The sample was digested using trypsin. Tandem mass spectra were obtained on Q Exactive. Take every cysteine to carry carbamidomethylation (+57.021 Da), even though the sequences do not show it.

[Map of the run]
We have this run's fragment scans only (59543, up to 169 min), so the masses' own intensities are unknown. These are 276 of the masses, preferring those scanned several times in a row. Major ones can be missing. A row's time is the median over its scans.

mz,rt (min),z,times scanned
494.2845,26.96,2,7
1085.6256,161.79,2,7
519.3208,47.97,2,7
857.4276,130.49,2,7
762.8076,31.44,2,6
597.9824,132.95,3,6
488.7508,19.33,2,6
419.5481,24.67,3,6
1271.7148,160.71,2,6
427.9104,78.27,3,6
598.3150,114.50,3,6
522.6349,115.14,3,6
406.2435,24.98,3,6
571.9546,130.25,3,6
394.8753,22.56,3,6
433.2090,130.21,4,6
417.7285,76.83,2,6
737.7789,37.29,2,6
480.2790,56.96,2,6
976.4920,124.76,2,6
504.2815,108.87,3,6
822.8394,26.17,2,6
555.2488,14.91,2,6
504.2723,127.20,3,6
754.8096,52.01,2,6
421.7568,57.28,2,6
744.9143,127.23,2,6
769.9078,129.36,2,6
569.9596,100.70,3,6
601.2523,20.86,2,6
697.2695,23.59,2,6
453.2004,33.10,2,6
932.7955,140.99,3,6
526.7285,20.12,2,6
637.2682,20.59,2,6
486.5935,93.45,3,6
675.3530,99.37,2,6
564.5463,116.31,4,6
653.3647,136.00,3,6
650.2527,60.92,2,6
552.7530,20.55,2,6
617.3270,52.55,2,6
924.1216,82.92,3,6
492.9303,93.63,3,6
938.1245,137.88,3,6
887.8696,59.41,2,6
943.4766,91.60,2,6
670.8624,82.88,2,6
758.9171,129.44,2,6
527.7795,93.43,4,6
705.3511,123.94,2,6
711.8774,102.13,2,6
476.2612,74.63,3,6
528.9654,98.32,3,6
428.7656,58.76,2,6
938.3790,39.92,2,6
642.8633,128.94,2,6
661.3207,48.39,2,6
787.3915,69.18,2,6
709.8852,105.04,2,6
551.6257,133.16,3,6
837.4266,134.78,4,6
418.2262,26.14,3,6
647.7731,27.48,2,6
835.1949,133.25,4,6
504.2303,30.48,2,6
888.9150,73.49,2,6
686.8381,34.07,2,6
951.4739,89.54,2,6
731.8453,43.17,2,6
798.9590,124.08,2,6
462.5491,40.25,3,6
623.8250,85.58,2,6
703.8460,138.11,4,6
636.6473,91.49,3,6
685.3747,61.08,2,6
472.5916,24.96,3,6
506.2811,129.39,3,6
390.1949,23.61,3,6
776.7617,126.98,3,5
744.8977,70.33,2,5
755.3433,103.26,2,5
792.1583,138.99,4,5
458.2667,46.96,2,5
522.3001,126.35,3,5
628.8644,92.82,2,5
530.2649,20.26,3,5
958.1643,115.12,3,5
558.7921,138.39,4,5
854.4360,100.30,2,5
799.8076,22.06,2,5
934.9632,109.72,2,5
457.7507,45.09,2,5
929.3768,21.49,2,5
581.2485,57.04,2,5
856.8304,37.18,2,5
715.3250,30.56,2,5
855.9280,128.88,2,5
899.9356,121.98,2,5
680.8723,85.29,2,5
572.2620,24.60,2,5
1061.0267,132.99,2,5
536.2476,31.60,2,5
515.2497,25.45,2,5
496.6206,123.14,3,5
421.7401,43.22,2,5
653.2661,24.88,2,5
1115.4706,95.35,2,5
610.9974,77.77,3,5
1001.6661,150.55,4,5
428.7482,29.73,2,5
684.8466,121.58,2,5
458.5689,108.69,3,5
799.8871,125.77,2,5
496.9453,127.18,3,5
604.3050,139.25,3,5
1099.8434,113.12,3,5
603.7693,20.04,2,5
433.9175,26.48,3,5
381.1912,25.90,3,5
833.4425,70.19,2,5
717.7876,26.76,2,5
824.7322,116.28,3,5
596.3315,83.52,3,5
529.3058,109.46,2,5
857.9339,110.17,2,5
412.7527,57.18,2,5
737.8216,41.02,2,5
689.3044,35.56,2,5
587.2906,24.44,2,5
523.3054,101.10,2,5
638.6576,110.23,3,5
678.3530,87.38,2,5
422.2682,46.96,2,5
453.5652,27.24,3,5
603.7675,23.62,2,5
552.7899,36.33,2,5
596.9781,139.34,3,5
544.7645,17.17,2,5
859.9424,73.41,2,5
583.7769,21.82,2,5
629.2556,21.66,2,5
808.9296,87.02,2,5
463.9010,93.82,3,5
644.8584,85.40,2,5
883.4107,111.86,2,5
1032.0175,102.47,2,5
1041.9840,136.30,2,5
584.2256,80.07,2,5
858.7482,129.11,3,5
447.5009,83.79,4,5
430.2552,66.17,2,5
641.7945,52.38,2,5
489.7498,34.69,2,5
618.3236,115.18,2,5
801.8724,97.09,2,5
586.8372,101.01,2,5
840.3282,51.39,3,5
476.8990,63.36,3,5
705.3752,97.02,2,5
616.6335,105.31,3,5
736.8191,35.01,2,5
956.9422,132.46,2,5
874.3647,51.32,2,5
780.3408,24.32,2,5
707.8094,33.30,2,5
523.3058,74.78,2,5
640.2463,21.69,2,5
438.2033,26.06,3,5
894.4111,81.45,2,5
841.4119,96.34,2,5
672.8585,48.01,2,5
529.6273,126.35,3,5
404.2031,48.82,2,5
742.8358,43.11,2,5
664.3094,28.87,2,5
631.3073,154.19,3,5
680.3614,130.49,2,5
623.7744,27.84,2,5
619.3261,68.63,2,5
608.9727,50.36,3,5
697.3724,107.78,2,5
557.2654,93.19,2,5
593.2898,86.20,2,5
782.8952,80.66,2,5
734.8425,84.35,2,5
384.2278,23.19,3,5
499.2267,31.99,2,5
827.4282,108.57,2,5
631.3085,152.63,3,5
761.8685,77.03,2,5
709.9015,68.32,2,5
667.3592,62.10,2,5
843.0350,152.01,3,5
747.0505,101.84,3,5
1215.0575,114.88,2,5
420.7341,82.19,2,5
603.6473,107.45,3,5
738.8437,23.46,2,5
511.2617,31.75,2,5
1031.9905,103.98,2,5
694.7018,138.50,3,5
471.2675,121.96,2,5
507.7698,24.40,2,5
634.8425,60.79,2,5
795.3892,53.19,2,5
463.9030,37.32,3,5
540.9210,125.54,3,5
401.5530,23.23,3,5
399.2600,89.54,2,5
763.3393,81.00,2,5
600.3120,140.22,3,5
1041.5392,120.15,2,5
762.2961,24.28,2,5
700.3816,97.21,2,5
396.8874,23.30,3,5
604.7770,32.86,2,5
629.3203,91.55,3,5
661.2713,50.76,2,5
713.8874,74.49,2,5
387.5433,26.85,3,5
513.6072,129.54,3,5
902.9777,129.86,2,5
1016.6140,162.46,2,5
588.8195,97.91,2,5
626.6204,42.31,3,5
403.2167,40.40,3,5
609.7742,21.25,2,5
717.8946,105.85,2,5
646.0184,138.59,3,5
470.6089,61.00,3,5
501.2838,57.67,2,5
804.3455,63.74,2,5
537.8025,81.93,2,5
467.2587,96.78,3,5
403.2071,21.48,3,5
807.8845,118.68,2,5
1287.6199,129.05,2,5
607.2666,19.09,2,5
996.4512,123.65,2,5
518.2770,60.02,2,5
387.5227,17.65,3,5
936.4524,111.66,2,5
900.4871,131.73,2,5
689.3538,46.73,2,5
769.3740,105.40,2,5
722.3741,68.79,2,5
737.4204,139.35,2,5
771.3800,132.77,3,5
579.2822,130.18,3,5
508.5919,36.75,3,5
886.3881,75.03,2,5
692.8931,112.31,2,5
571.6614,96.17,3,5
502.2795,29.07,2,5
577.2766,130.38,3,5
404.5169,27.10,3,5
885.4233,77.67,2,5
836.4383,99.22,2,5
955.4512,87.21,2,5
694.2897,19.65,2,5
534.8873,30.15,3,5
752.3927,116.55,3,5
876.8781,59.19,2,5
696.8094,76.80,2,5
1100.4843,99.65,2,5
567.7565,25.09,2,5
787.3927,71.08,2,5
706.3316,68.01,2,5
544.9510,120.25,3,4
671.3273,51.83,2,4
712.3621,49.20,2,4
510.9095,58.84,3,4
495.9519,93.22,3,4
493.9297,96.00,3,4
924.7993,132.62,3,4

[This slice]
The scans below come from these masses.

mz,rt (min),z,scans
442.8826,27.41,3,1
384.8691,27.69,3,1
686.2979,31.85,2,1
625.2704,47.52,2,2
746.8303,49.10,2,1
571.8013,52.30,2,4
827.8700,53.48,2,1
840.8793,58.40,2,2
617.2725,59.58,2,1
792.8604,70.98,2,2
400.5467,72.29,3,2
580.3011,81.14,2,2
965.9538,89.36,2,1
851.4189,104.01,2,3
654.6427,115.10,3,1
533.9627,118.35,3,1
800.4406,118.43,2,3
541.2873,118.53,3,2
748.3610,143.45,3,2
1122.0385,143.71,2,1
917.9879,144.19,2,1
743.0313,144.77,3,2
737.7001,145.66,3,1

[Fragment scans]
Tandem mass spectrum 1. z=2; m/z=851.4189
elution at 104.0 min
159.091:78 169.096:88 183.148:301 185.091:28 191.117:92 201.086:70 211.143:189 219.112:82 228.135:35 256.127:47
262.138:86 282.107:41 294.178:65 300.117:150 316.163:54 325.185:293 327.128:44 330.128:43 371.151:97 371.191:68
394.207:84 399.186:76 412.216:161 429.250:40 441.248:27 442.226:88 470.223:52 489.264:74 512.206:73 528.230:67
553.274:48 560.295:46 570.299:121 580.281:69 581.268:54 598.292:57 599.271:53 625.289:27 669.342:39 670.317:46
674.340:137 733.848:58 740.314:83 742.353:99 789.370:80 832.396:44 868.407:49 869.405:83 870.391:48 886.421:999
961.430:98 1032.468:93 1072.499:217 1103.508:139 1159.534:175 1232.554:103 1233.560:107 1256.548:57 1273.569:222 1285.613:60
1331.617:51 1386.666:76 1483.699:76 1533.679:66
Peaks accounted for: no assignments
Proposed peptide: no peptide assigned

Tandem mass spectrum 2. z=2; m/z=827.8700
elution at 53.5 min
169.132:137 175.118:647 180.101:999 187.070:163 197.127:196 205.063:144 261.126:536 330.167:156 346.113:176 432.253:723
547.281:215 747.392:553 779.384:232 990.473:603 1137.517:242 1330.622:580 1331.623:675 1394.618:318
Peaks accounted for: y1 +R (175.118), y4 +SAV (432.253), y5 +D (547.281), y7 +SI (747.392), y9 +QD (990.473), y10 +M[Oxidation] (1137.517), y13 +GEA (1394.618), b2 +LM[Oxidation] (261.126), y13-CH4SO (1330.622), b2-CH4SO (197.127), int. GE (187.070), int. M[Oxidation]G (205.063), y13-CH4SO isotope (1331.623)
Proposed peptide: LM[Oxidation]GEAM[Oxidation]QDSIDSAVR
Probability: 99%
Not ruled out: none

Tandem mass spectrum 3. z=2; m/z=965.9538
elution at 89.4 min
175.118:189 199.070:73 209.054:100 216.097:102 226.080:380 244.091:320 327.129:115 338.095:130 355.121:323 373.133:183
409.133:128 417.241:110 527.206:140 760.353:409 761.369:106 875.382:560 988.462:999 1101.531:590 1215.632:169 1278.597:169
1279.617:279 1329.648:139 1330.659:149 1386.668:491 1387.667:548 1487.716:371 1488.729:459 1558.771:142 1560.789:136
Peaks accounted for: y1 +R (175.118), y3 +IE (417.241), y6 +NND (760.353), y7 +D (875.382), y8 +L (988.462), y9 +I (1101.531), y11 +DL (1329.648), y12 +G (1386.668), y13 +T (1487.716), y14 +A (1558.771), b2 +EN (244.091), b3 +E (373.133), b2-H2O (226.080), b3-H2O (355.121), b5-H2O (527.206), a2 (216.097), y11 isotope (1330.659), y12 isotope (1387.667), y13 isotope (1488.729)
Proposed peptide: ENEATGDLILDNNDIER
Probability: 99%
Not ruled out: none

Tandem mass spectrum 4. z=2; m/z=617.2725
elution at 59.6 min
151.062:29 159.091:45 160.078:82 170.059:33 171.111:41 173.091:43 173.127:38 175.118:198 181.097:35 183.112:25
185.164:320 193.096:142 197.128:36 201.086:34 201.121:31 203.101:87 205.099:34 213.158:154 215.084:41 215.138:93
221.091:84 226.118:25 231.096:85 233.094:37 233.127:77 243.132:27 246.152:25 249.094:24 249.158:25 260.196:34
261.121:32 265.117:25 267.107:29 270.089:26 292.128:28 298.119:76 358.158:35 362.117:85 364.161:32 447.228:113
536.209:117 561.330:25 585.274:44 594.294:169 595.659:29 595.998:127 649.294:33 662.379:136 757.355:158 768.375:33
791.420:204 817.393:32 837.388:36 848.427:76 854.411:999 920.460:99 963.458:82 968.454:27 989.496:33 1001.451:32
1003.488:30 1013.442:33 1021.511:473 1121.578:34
Peaks accounted for: y1 +R (175.118), y2 +A (246.152), y4 +SN (447.228), y5 +F (594.294), y6 +Y (757.355), y7 +P (854.411), y8 +M[Oxidation] (1001.451), b2 +MT (233.094), y7-NH3 (837.388), b2-H2O (215.084), b3-H2O (362.117), a2 (205.099), p-CH4SO(2+) (585.274)
Proposed peptide: MTM[Oxidation]PYFSNAR
Probability: 99%
Not ruled out: none

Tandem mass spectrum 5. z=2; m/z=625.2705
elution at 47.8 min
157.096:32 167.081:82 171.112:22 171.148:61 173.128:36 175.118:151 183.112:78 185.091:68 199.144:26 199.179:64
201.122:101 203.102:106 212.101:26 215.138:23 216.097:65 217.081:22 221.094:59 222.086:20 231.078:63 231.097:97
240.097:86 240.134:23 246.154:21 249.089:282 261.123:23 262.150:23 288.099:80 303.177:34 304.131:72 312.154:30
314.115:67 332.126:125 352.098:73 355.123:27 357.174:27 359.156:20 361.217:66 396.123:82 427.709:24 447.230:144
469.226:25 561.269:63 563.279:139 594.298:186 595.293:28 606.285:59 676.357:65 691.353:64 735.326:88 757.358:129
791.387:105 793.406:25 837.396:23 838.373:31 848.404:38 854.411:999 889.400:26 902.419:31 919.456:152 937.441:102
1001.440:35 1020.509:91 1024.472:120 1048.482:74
Compared with scan 4, the neutral mass is about 16.00 Da heavier. Shared peaks include that scan's y1, y2, y4, y5, y6, y7 and y8. Shifted by that mass: that scan's b2 to 249.089.
Peaks accounted for: y1 +R (175.118), y2 +A (246.154), y4 +SN (447.230), y5 +F (594.298), y6 +Y (757.358), y7 +P (854.411), y7(2+) (427.709), y8 +M[Oxidation] (1001.440), b2 +M[Oxidation]T (249.089), b3 +M[Oxidation] (396.123), y8-CH4SO (937.441), b2-CH4SO (185.091), b2-H2O (231.078), b3-CH4SO (332.126), a2 (221.094), int. PY (261.123)
Proposed peptide: M[Oxidation]TM[Oxidation]PYFSNAR
Probability: 99%
Not ruled out: none

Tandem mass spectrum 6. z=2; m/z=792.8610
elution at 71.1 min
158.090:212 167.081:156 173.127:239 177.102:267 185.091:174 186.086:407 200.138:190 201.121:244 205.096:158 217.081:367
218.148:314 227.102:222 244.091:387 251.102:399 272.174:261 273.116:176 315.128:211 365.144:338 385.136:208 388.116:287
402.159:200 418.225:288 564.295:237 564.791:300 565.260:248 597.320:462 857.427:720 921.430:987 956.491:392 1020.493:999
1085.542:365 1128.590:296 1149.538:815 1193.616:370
Peaks accounted for: y2 +AK (218.148), y4 +AE (418.225), y5 +M[Oxidation] (565.260), y8 +DQL (921.430), y9 +V (1020.493), y10 +E (1149.538), b2 +YS (251.102), b3 +N (365.144), y2-H2O (200.138), y2-NH3 (201.121), y8-CH4SO (857.427), y10-CH4SO (1085.542), int. SNA (273.116), int. NAE (315.128), int. SNAE (402.159)
Proposed peptide: YSNAEVDQLM[Oxidation]AEAK
Probability: 99%
Not ruled out: none

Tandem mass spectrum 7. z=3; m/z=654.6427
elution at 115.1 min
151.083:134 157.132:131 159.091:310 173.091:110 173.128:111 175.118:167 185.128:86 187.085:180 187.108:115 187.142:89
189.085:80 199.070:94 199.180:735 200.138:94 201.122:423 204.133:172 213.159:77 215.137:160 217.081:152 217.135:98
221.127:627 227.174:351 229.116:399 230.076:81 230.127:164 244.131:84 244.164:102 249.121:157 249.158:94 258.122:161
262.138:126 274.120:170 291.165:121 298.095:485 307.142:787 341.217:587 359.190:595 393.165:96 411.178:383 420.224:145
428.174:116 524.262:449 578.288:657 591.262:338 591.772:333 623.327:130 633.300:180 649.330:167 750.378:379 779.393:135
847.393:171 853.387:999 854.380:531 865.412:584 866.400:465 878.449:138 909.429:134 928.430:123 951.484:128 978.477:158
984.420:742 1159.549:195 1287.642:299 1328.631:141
Peaks accounted for: y2 +CK (307.142), y3 +L (420.224), y5 +GT (578.288), y6 +A (649.330), y7 +T (750.378), y9 +ID (978.477), b2 +HC (298.095), b3 +I (411.178), b4 +I (524.262), b5 +V (623.327), b7 +DD (853.387), b8 +M (984.420), y8-H2O (847.393), b3-H2O (393.165)
Proposed peptide: HCIIVDDMIDTAGTLCK
Probability: 99%
Not ruled out: none

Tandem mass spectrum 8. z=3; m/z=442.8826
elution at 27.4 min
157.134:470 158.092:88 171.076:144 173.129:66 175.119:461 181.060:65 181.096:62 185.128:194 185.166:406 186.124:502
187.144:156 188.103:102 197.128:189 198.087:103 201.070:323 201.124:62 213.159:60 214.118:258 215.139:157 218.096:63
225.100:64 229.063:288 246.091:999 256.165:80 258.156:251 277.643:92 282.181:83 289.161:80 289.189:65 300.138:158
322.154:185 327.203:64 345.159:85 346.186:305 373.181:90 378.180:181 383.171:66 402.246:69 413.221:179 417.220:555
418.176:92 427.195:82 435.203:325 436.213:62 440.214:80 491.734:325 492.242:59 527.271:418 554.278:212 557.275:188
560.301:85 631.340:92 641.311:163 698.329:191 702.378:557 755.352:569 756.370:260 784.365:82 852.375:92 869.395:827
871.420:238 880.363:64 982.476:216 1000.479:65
Peaks accounted for: y1 +R (175.119), y2 +N (289.161), y3 +G (346.186), y4 +A (417.220), y5 +H (554.278), y5(2+) (277.643), y6 +S (641.311), y7 +G (698.329), y8 +G (755.352), y8(2+) (378.180), y9 +N (869.395), y9(2+) (435.203), y10 +I (982.476), b2 +MN (246.091), b3 +V (345.159), y1-NH3 (158.092), y9-NH3 (852.375), b2-NH3 (229.063), a2 (218.096), int. VI-CO (185.166), int. NV-CO (186.124), int. VI (213.159), int. NV (214.118), int. SH (225.100), int. NVI (327.203)
Proposed peptide: MNVINGGSHAGNR
Probability: 99%
Not ruled out: none

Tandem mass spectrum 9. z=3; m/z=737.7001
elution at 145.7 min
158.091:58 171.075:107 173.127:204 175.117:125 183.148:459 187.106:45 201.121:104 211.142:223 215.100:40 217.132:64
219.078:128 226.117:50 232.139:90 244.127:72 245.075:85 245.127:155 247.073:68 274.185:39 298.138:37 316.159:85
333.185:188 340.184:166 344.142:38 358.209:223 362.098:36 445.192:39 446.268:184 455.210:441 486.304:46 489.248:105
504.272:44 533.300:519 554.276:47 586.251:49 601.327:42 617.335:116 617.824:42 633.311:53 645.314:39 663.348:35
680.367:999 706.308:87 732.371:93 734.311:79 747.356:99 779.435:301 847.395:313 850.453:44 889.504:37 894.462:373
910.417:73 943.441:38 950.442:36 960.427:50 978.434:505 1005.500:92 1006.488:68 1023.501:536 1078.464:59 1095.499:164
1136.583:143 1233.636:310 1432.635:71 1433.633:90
Peaks accounted for: y1 +R (175.117), y2 +G (232.139), y3 +T (333.185), y4 +I (446.268), y5 +S (533.300), y6 +F (680.367), y7 +V (779.435), y8 +D (894.462), y9 +E (1023.501), y10 +I (1136.583), y11 +P (1233.636), b2 +DM (247.073), b3 +D (362.098), b6 +KPF (734.311), b7 +L (847.395), b8 +M (978.434), b12 (1432.635), y1-NH3 (158.091), y3-NH3 (316.159), y9-H2O (1005.500), b8-H2O (960.427), a2 (219.078), a8 (950.442), int. SI-CO (173.127), int. PI-CO (183.148), int. DV-CO (187.106), int. SI (201.121), int. PI (211.142), int. DV (215.100), int. PF-CO (217.132), int. DK (244.127), int. ED (245.075), int. PF (245.127), int. PIE (340.184), int. EDV (344.142), int. PFL (358.209), int. PIED (455.210), int. KPFL (486.304), int. PFLM (489.248), int. PIEDV (554.276), b12 isotope (1433.633)
Proposed peptide: DMDKPFLMPIEDVFSITGR
Probability: 99%
Not ruled out: none

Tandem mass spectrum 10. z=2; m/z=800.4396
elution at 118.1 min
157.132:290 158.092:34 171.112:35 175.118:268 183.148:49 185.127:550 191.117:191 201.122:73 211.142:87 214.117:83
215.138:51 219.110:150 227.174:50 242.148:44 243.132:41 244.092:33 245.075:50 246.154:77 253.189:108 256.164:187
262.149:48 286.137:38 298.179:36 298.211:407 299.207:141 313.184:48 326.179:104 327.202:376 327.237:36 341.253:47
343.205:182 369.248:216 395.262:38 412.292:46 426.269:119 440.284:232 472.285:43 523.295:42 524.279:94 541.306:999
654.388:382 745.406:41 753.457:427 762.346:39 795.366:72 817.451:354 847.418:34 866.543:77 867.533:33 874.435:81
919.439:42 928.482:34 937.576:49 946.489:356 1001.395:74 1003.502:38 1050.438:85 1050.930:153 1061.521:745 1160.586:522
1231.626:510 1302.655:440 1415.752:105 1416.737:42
Peaks accounted for: y1 +R (175.118), y2 +A (246.154), y3 +P (343.205), y5 +PT (541.306), y7 +YI (817.451), y9 +DE (1061.521), y10 +V (1160.586), y11 +A (1231.626), y12 +A (1302.655), y13 +I (1415.752), b2 +AL (185.127), b3 +I (298.211), b4 +A (369.248), b5 +A (440.284), b9 (946.489), y1-NH3 (158.092), y3-NH3 (326.179), y5-H2O (523.295), y5-NH3 (524.279), a2 (157.132), a4 (341.253), a5 (412.292), int. AV (171.112), int. IP-CO (183.148), int. IP (211.142), int. LI (227.174), int. AAV (242.148), int. DE (245.075), int. IAA (256.164), int. AVD (286.137)
Proposed peptide: ALIAAVDEYIPTPAR
Probability: 99%
Not ruled out: none

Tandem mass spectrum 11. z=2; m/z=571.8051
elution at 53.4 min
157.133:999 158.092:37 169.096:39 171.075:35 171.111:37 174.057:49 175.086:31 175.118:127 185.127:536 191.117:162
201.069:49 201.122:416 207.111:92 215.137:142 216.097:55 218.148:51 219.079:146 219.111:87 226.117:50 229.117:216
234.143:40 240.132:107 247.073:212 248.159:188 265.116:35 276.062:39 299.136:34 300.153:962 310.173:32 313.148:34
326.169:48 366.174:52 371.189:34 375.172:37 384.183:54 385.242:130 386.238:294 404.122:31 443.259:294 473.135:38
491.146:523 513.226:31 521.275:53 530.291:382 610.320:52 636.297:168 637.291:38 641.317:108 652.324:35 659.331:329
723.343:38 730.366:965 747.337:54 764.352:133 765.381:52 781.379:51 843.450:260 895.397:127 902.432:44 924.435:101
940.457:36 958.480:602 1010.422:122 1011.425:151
Peaks accounted for: y2 +AK (218.148), y4 +PA (386.238), y5 +G (443.259), y6 +S (530.291), y7 +E (659.331), y8 +A (730.366), y9 +I (843.450), y10 +D (958.480), b2 +AL (185.127), b3 +D (300.153), y2-NH3 (201.122), y7-H2O (641.317), a2 (157.133), int. PA (169.096), int. GPA (226.117), int. LD (229.117), int. PAA (240.132), int. SGPA (313.148)
Proposed peptide: ALDIAESGPAAK
Probability: 99%
Not ruled out: none

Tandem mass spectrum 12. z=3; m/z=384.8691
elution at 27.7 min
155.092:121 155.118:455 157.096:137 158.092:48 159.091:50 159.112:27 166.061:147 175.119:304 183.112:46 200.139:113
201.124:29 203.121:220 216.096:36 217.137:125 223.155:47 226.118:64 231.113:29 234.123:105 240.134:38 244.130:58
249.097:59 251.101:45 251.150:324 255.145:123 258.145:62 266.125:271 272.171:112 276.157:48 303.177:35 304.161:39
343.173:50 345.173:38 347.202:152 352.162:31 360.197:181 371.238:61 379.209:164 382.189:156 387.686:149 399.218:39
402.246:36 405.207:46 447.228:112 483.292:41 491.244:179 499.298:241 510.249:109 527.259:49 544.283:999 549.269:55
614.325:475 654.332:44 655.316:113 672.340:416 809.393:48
Peaks accounted for: y1 +R (175.119), y3 +GA (303.177), y4 +G (360.197), y5 +S (447.228), y6 +P (544.283), y7 +Q (672.340), y8 +H (809.393), y8(2+) (405.207), y10(2+) +MI (527.259), b2 +VM (231.113), y1-NH3 (158.092), y4-NH3 (343.173), y7-H2O (654.332), y7-NH3 (655.316), b6-NH3(2+) (345.173), a2 (203.121), int. IHQ (379.209), int. MIH (382.189), int. MIHQ (510.249)
Proposed peptide: VMIHQPSGGAR
Probability: 99%
Not ruled out: none

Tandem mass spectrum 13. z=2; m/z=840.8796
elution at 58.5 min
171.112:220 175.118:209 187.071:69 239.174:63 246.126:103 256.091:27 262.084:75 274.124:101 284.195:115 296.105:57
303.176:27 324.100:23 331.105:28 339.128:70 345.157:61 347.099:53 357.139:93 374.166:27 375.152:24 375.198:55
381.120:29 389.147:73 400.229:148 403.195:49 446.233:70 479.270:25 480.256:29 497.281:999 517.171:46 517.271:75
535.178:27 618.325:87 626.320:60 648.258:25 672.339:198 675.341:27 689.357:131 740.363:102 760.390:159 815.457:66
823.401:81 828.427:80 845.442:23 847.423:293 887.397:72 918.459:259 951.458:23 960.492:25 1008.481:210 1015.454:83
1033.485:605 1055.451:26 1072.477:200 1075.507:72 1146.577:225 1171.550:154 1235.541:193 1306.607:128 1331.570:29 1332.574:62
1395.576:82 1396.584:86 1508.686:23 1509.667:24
Peaks accounted for: y1 +R (175.118), y3 +AE (375.198), y4 +A (446.233), y5 +A (517.271), y6 +T (618.325), y7 +A (689.357), y8 +A (760.390), y9 +S (847.423), y10 +A (918.459), y11 +D (1033.485), y12 +I (1146.577), y13 +C (1306.607), b2 +AD (187.071), b4 +ST (375.152), b5 +C (535.178), b6 +I (648.258), y7-NH3 (672.339), b3-H2O (256.091), b4-H2O (357.139), b5-H2O (517.171), int. TC (262.084), int. CID (389.147)
Proposed peptide: ADSTCIDASAATAAAER
Probability: 99%
Not ruled out: none

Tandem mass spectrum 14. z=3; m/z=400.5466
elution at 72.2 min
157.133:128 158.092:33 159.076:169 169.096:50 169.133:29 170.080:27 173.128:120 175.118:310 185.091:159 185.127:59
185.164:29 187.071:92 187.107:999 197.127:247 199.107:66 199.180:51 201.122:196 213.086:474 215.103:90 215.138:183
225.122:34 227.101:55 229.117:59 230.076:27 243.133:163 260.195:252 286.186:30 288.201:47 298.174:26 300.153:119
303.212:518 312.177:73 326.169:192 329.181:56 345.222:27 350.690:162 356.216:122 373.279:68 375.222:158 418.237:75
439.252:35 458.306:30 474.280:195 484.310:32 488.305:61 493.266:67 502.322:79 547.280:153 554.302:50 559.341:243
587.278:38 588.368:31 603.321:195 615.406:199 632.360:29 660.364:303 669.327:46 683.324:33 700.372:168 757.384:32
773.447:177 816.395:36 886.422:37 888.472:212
Peaks accounted for: y1 +R (175.118), y2 +K (303.212), y3 +D (418.237), y4 +E (547.280), y5 +L (660.364), y6 +I (773.447), y7 +D (888.472), y8(2+) +P (493.266), y8(3+) (329.181), b2 +DV (215.103), y1-NH3 (158.092), y2-NH3 (286.186), a2 (187.107), int. PDI (326.169), int. ILE (356.216), int. PDIL (439.252), int. PDILED (683.324)
Proposed peptide: DVPDILEDKR
Probability: 99%
Not ruled out: none

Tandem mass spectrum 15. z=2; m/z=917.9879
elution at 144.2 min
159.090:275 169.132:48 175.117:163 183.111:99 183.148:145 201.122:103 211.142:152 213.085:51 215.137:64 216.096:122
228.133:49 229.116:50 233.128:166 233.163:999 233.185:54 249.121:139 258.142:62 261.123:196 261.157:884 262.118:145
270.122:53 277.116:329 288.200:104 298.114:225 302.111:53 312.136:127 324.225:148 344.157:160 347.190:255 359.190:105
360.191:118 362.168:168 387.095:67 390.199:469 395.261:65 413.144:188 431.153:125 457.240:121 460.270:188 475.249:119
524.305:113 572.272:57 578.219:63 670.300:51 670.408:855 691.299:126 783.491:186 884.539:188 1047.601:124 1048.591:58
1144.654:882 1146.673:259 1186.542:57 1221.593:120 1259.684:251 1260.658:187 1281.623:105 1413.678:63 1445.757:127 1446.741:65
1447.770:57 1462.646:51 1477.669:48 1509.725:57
Peaks accounted for: y3 +AEK (347.190), y4 +I (460.270), y6 +PI (670.408), y7 +L (783.491), y8 +T (884.539), y9 +Y (1047.601), y9(2+) (524.305), y10 +P (1144.654), y11 +D (1259.684), y12 +W (1445.757), b2 +IF (261.157), b3 +E (390.199), b5 +WD (691.299), y2-H2O (258.142), a2 (233.163), int. LP-CO (183.148), int. LP (211.142), int. DP (213.085), int. TL (215.137), int. PY-CO (233.128), int. FE-CO (249.121), int. PY (261.123), int. FE (277.116), int. WD (302.111), int. LPI (324.225), int. PYT-H2O (344.157), int. PYT (362.168), int. PIIA (395.261), int. EWD-H2O (413.144), int. EWD (431.153), int. PYTL (475.249), int. FEWD (578.219), imm W (159.090)
Proposed peptide: IFEWDPYTLPIIAEK
Probability: 99%
Not ruled out: none

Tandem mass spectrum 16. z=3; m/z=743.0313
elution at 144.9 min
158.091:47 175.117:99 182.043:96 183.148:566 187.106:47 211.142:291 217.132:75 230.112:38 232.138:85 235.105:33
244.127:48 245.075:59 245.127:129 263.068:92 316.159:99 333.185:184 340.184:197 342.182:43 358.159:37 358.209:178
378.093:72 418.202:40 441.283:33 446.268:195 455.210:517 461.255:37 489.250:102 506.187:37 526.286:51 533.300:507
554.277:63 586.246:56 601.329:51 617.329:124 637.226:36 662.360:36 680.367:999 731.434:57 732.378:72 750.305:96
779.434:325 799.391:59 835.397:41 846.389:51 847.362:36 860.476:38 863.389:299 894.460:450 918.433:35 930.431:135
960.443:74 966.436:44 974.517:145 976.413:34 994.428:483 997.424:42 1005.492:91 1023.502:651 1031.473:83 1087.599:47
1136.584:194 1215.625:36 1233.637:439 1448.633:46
Relative to scan 9, this peptide measures about 15.99 Da heavier. Recurring here: that scan's y4, y5, y6, y7, y8, y9, y10 and y11. Shifted by that mass: scan 9's b2 to 263.068, b3 to 378.093, b6 to 750.305, b7 to 863.389, b8 to 994.428.
Peaks accounted for: y1 +R (175.117), y2 +G (232.138), y3 +T (333.185), y4 +I (446.268), y5 +S (533.300), y6 +F (680.367), y7 +V (779.434), y8 +D (894.460), y9 +E (1023.502), y10 +I (1136.584), y11 +P (1233.637), y16(3+) (617.329), b2 +DM[Oxidation] (263.068), b3 +D (378.093), b4 +K (506.187), b6 +PF (750.305), b7 +L (863.389), b8 +M (994.428), b12 (1448.633), y1-NH3 (158.091), y3-NH3 (316.159), y6-H2O (662.360), y9-H2O (1005.492), y11-H2O (1215.625), b7-CH4SO (799.391), b8-CH4SO (930.431), b8-H2O (976.413), a7 (835.397), a8 (966.436), int. PI-CO (183.148), int. PI (211.142), int. PF-CO (217.132), int. FS (235.105), int. DK (244.127), int. ED (245.075), int. PF (245.127), int. PIE (340.184), int. LMP (342.182), int. IED (358.159), int. PFL (358.209), int. PIED (455.210), int. PFLM (489.250), int. PIEDV (554.277)
Proposed peptide: DM[Oxidation]DKPFLMPIEDVFSITGR
Probability: 99%
Not ruled out: none

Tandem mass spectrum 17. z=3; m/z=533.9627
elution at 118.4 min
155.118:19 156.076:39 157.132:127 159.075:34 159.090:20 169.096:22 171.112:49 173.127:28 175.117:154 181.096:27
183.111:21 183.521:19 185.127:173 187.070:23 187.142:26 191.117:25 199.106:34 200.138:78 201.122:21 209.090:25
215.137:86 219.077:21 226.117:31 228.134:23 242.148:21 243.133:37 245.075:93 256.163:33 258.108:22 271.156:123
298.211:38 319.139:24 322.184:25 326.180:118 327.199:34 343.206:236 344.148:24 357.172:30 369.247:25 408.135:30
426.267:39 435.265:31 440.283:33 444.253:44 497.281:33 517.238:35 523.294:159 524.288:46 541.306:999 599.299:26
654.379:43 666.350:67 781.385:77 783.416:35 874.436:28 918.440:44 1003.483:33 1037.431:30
The same neutral mass as scan 10, in a different charge state and at about the same time. Recurring here: that scan's b2, b3, b4, b5, y1, y3 and y5.
Peaks accounted for: y1 +R (175.117), y3 +PA (343.206), y4 +T (444.253), y5 +P (541.306), y5(2+) (271.156), b2 +AL (185.127), b3 +I (298.211), b4 +A (369.247), b5 +A (440.283), b7 +VD (654.379), b8 +E (783.416), y3-NH3 (326.180), y5-H2O (523.294), a2 (157.132), int. PA (169.096), int. AV (171.112), int. PT-H2O (181.096), int. PT (199.106), int. AAV (242.148), int. DE (245.075), int. IAA (256.163), int. AAVD (357.172), int. DEY (408.135)
Proposed peptide: ALIAAVDEYIPTPAR
Probability: 99%
Not ruled out: none

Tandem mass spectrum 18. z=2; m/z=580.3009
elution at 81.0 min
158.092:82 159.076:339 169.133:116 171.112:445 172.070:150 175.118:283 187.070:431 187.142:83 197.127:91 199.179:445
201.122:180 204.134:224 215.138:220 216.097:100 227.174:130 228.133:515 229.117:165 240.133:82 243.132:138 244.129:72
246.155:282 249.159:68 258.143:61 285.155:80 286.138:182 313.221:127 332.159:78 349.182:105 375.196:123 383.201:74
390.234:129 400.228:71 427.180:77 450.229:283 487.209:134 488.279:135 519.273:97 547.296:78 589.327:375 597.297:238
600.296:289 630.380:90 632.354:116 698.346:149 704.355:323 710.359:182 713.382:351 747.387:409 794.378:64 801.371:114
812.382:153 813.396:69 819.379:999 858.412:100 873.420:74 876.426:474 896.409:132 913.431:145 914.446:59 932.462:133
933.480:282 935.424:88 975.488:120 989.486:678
Peaks accounted for: no assignments
Proposed peptide: not identified

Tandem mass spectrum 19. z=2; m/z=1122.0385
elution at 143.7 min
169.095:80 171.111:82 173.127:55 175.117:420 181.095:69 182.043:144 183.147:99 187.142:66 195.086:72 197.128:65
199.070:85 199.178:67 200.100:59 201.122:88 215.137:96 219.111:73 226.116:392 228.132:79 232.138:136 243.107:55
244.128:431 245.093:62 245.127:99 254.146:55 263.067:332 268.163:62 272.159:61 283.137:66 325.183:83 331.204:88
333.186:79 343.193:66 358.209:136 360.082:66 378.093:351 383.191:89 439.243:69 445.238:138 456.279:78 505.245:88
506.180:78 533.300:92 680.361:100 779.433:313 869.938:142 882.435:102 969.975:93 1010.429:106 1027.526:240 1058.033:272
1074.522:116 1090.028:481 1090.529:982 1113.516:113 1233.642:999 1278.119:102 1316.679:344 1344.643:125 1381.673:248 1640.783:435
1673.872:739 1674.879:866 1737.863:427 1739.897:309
Against scan 16, the neutral mass is about 15.99 Da heavier. Recurring here: that scan's b4, y1, y2, y3, y5, y6, y7 and y11. Shifted by that mass: that scan's b8 to 1010.429.
Peaks accounted for: y1 +R (175.117), y2 +G (232.138), y3 +T (333.186), y5 +SI (533.300), y6 +F (680.361), y7 +V (779.433), y11 (1233.642), y15 (1737.863), b2 +DM[Oxidation] (263.067), b3 +D (378.093), b4 +K (506.180), b8 (1010.429), y12-CH4SO (1316.679), y15-CH4SO (1673.872), b2-CH4SO (199.070), b3-H2O (360.082), p-CH4SO(2+) (1090.028), p-NH3(2+) (1113.516), int. ITG-H2O (254.146), int. ITG (272.159), int. PFL (358.209), int. PFLM[Oxidation] (505.245), p-CH4SO(2+) isotope (1090.529), y15-CH4SO isotope (1674.879)
Proposed peptide: DM[Oxidation]DKPFLM[Oxidation]PIEDVFSITGR
Probability: 99%
Not ruled out: none

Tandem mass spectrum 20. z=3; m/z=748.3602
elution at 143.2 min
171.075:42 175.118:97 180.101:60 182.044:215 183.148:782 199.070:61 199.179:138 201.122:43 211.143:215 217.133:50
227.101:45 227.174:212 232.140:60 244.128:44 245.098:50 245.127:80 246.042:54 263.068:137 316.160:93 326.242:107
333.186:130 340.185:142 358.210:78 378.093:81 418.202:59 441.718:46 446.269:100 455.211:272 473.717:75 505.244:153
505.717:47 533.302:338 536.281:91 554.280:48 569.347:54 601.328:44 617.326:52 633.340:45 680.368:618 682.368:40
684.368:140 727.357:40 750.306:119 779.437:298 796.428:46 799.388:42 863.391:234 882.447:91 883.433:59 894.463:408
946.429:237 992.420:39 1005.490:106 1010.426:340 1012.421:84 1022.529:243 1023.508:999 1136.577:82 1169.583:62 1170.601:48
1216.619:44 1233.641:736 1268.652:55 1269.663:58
Same neutral mass as scan 19, at another charge and at about the same time. The peaks in common include scan 19's b8, y1, y2, y3, y5, y6, y7 and y11.
Peaks accounted for: y1 +R (175.118), y2 +G (232.140), y3 +T (333.186), y4 +I (446.269), y5 +S (533.302), y6 +F (680.368), y7 +V (779.437), y8 +D (894.463), y9 +E (1023.508), y10 +I (1136.577), y11 +P (1233.641), y11(2+) (617.326), b2 +DM[Oxidation] (263.068), b3 +D (378.093), b6 +KPF (750.306), b7 +L (863.391), b8 +M[Oxidation] (1010.426), b8(2+) (505.717), y3-NH3 (316.160), y9-H2O (1005.490), y11-NH3 (1216.619), b2-CH4SO (199.070), b7-CH4SO (799.388), b8-CH4SO (946.429), b8-H2O (992.420), int. PI-CO (183.148), int. SI (201.122), int. PI (211.143), int. PF-CO (217.133), int. DK (244.128), int. PF (245.127), int. PIE (340.185), int. PFL (358.210), int. PIED (455.211), int. PFLM[Oxidation] (505.244), int. PIEDV (554.280)
Proposed peptide: DM[Oxidation]DKPFLM[Oxidation]PIEDVFSITGR
Probability: 99%
Not ruled out: none

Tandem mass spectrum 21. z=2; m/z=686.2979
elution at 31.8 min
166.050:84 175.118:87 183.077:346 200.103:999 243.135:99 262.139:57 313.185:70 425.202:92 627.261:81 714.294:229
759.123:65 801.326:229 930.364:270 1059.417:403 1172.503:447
Peaks accounted for: y2 +DK (262.139), y3 +Y (425.202), y5 +SD (627.261), y6 +S (714.294), y7 +S (801.326), y8 +E (930.364), y9 +E (1059.417), y10 +I (1172.503), b2 +AQ (200.103), b3 +I (313.185), b2-NH3 (183.077), int. IE (243.135)
Proposed peptide: AQIEESSSDYDK
Probability: 99%
Not ruled out: none

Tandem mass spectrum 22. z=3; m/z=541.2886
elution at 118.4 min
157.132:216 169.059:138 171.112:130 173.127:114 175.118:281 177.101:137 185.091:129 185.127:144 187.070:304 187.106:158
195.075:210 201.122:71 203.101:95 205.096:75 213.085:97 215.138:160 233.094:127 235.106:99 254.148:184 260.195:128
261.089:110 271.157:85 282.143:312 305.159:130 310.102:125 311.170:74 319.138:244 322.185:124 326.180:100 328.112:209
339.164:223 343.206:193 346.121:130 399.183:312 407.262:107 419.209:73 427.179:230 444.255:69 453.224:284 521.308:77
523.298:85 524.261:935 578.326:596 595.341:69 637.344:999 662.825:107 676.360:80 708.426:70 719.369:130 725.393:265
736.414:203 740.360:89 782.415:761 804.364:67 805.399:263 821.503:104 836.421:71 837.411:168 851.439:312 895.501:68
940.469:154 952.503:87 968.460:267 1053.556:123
Compared with scan 17, this peptide measures about 21.98 Da heavier. The peaks in common include that scan's b2, y1, y3, y4 and y5(2+). Moved by the same mass: that scan's b7 to 676.360, b8 to 805.399.
Peaks accounted for: y1 +R (175.118), y3 +PA (343.206), y4 +T (444.255), y5(2+) +P (271.157), y12(2+) (662.825), y13(2+) +I (719.369), b2 +AL (185.127), b7 (676.360), b8 +E (805.399), b9 +Y (968.460), y3-NH3 (326.180), y5-H2O (523.298), a2 (157.132), a9 (940.469)
Proposed peptide: ALIAAVDEYIPTPAR plus a sodium ion in place of a proton (+21.982 Da), site not determined
Probability: 90%
Not ruled out: none

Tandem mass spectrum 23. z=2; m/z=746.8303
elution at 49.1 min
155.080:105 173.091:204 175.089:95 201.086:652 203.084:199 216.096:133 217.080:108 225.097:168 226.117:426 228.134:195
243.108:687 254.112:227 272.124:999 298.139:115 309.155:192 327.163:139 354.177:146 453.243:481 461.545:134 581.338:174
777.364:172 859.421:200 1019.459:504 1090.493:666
Peaks accounted for: y2 +HS (243.108), y4 +PI (453.243), y5 +K (581.338), y7 +YD (859.421), y8 +C (1019.459), y9 +A (1090.493), b2 +EA (201.086), b3 +A (272.124), y2-H2O (225.097), b3-H2O (254.112), a2 (173.091), int. AM-CO (175.089), int. AM (203.084)
Proposed peptide: EAAMACYDKPIHS
Probability: 99%
Not ruled out: none

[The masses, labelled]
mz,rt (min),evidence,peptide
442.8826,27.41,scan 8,MNVINGGSHAGNR
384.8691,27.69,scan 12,VMIHQPSGGAR
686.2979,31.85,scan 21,AQIEESSSDYDK
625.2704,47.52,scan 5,M[Oxidation]TM[Oxidation]PYFSNAR
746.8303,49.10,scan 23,EAAMACYDKPIHS
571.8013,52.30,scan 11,ALDIAESGPAAK
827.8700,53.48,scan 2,LM[Oxidation]GEAM[Oxidation]QDSIDSAVR
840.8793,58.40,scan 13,ADSTCIDASAATAAAER
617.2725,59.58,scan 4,MTM[Oxidation]PYFSNAR
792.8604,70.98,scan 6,YSNAEVDQLM[Oxidation]AEAK
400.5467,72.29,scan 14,DVPDILEDKR
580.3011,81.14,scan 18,unassigned
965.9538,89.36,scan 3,ENEATGDLILDNNDIER
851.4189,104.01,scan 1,unassigned
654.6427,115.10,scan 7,HCIIVDDMIDTAGTLCK
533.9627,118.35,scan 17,ALIAAVDEYIPTPAR
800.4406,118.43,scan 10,ALIAAVDEYIPTPAR
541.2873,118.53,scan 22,"ALIAAVDEYIPTPAR plus a sodium ion in place of a proton (+21.982 Da), site not determined"
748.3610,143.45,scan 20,DM[Oxidation]DKPFLM[Oxidation]PIEDVFSITGR
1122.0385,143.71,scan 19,DM[Oxidation]DKPFLM[Oxidation]PIEDVFSITGR
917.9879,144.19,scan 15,IFEWDPYTLPIIAEK
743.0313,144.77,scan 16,DM[Oxidation]DKPFLMPIEDVFSITGR
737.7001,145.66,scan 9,DMDKPFLMPIEDVFSITGR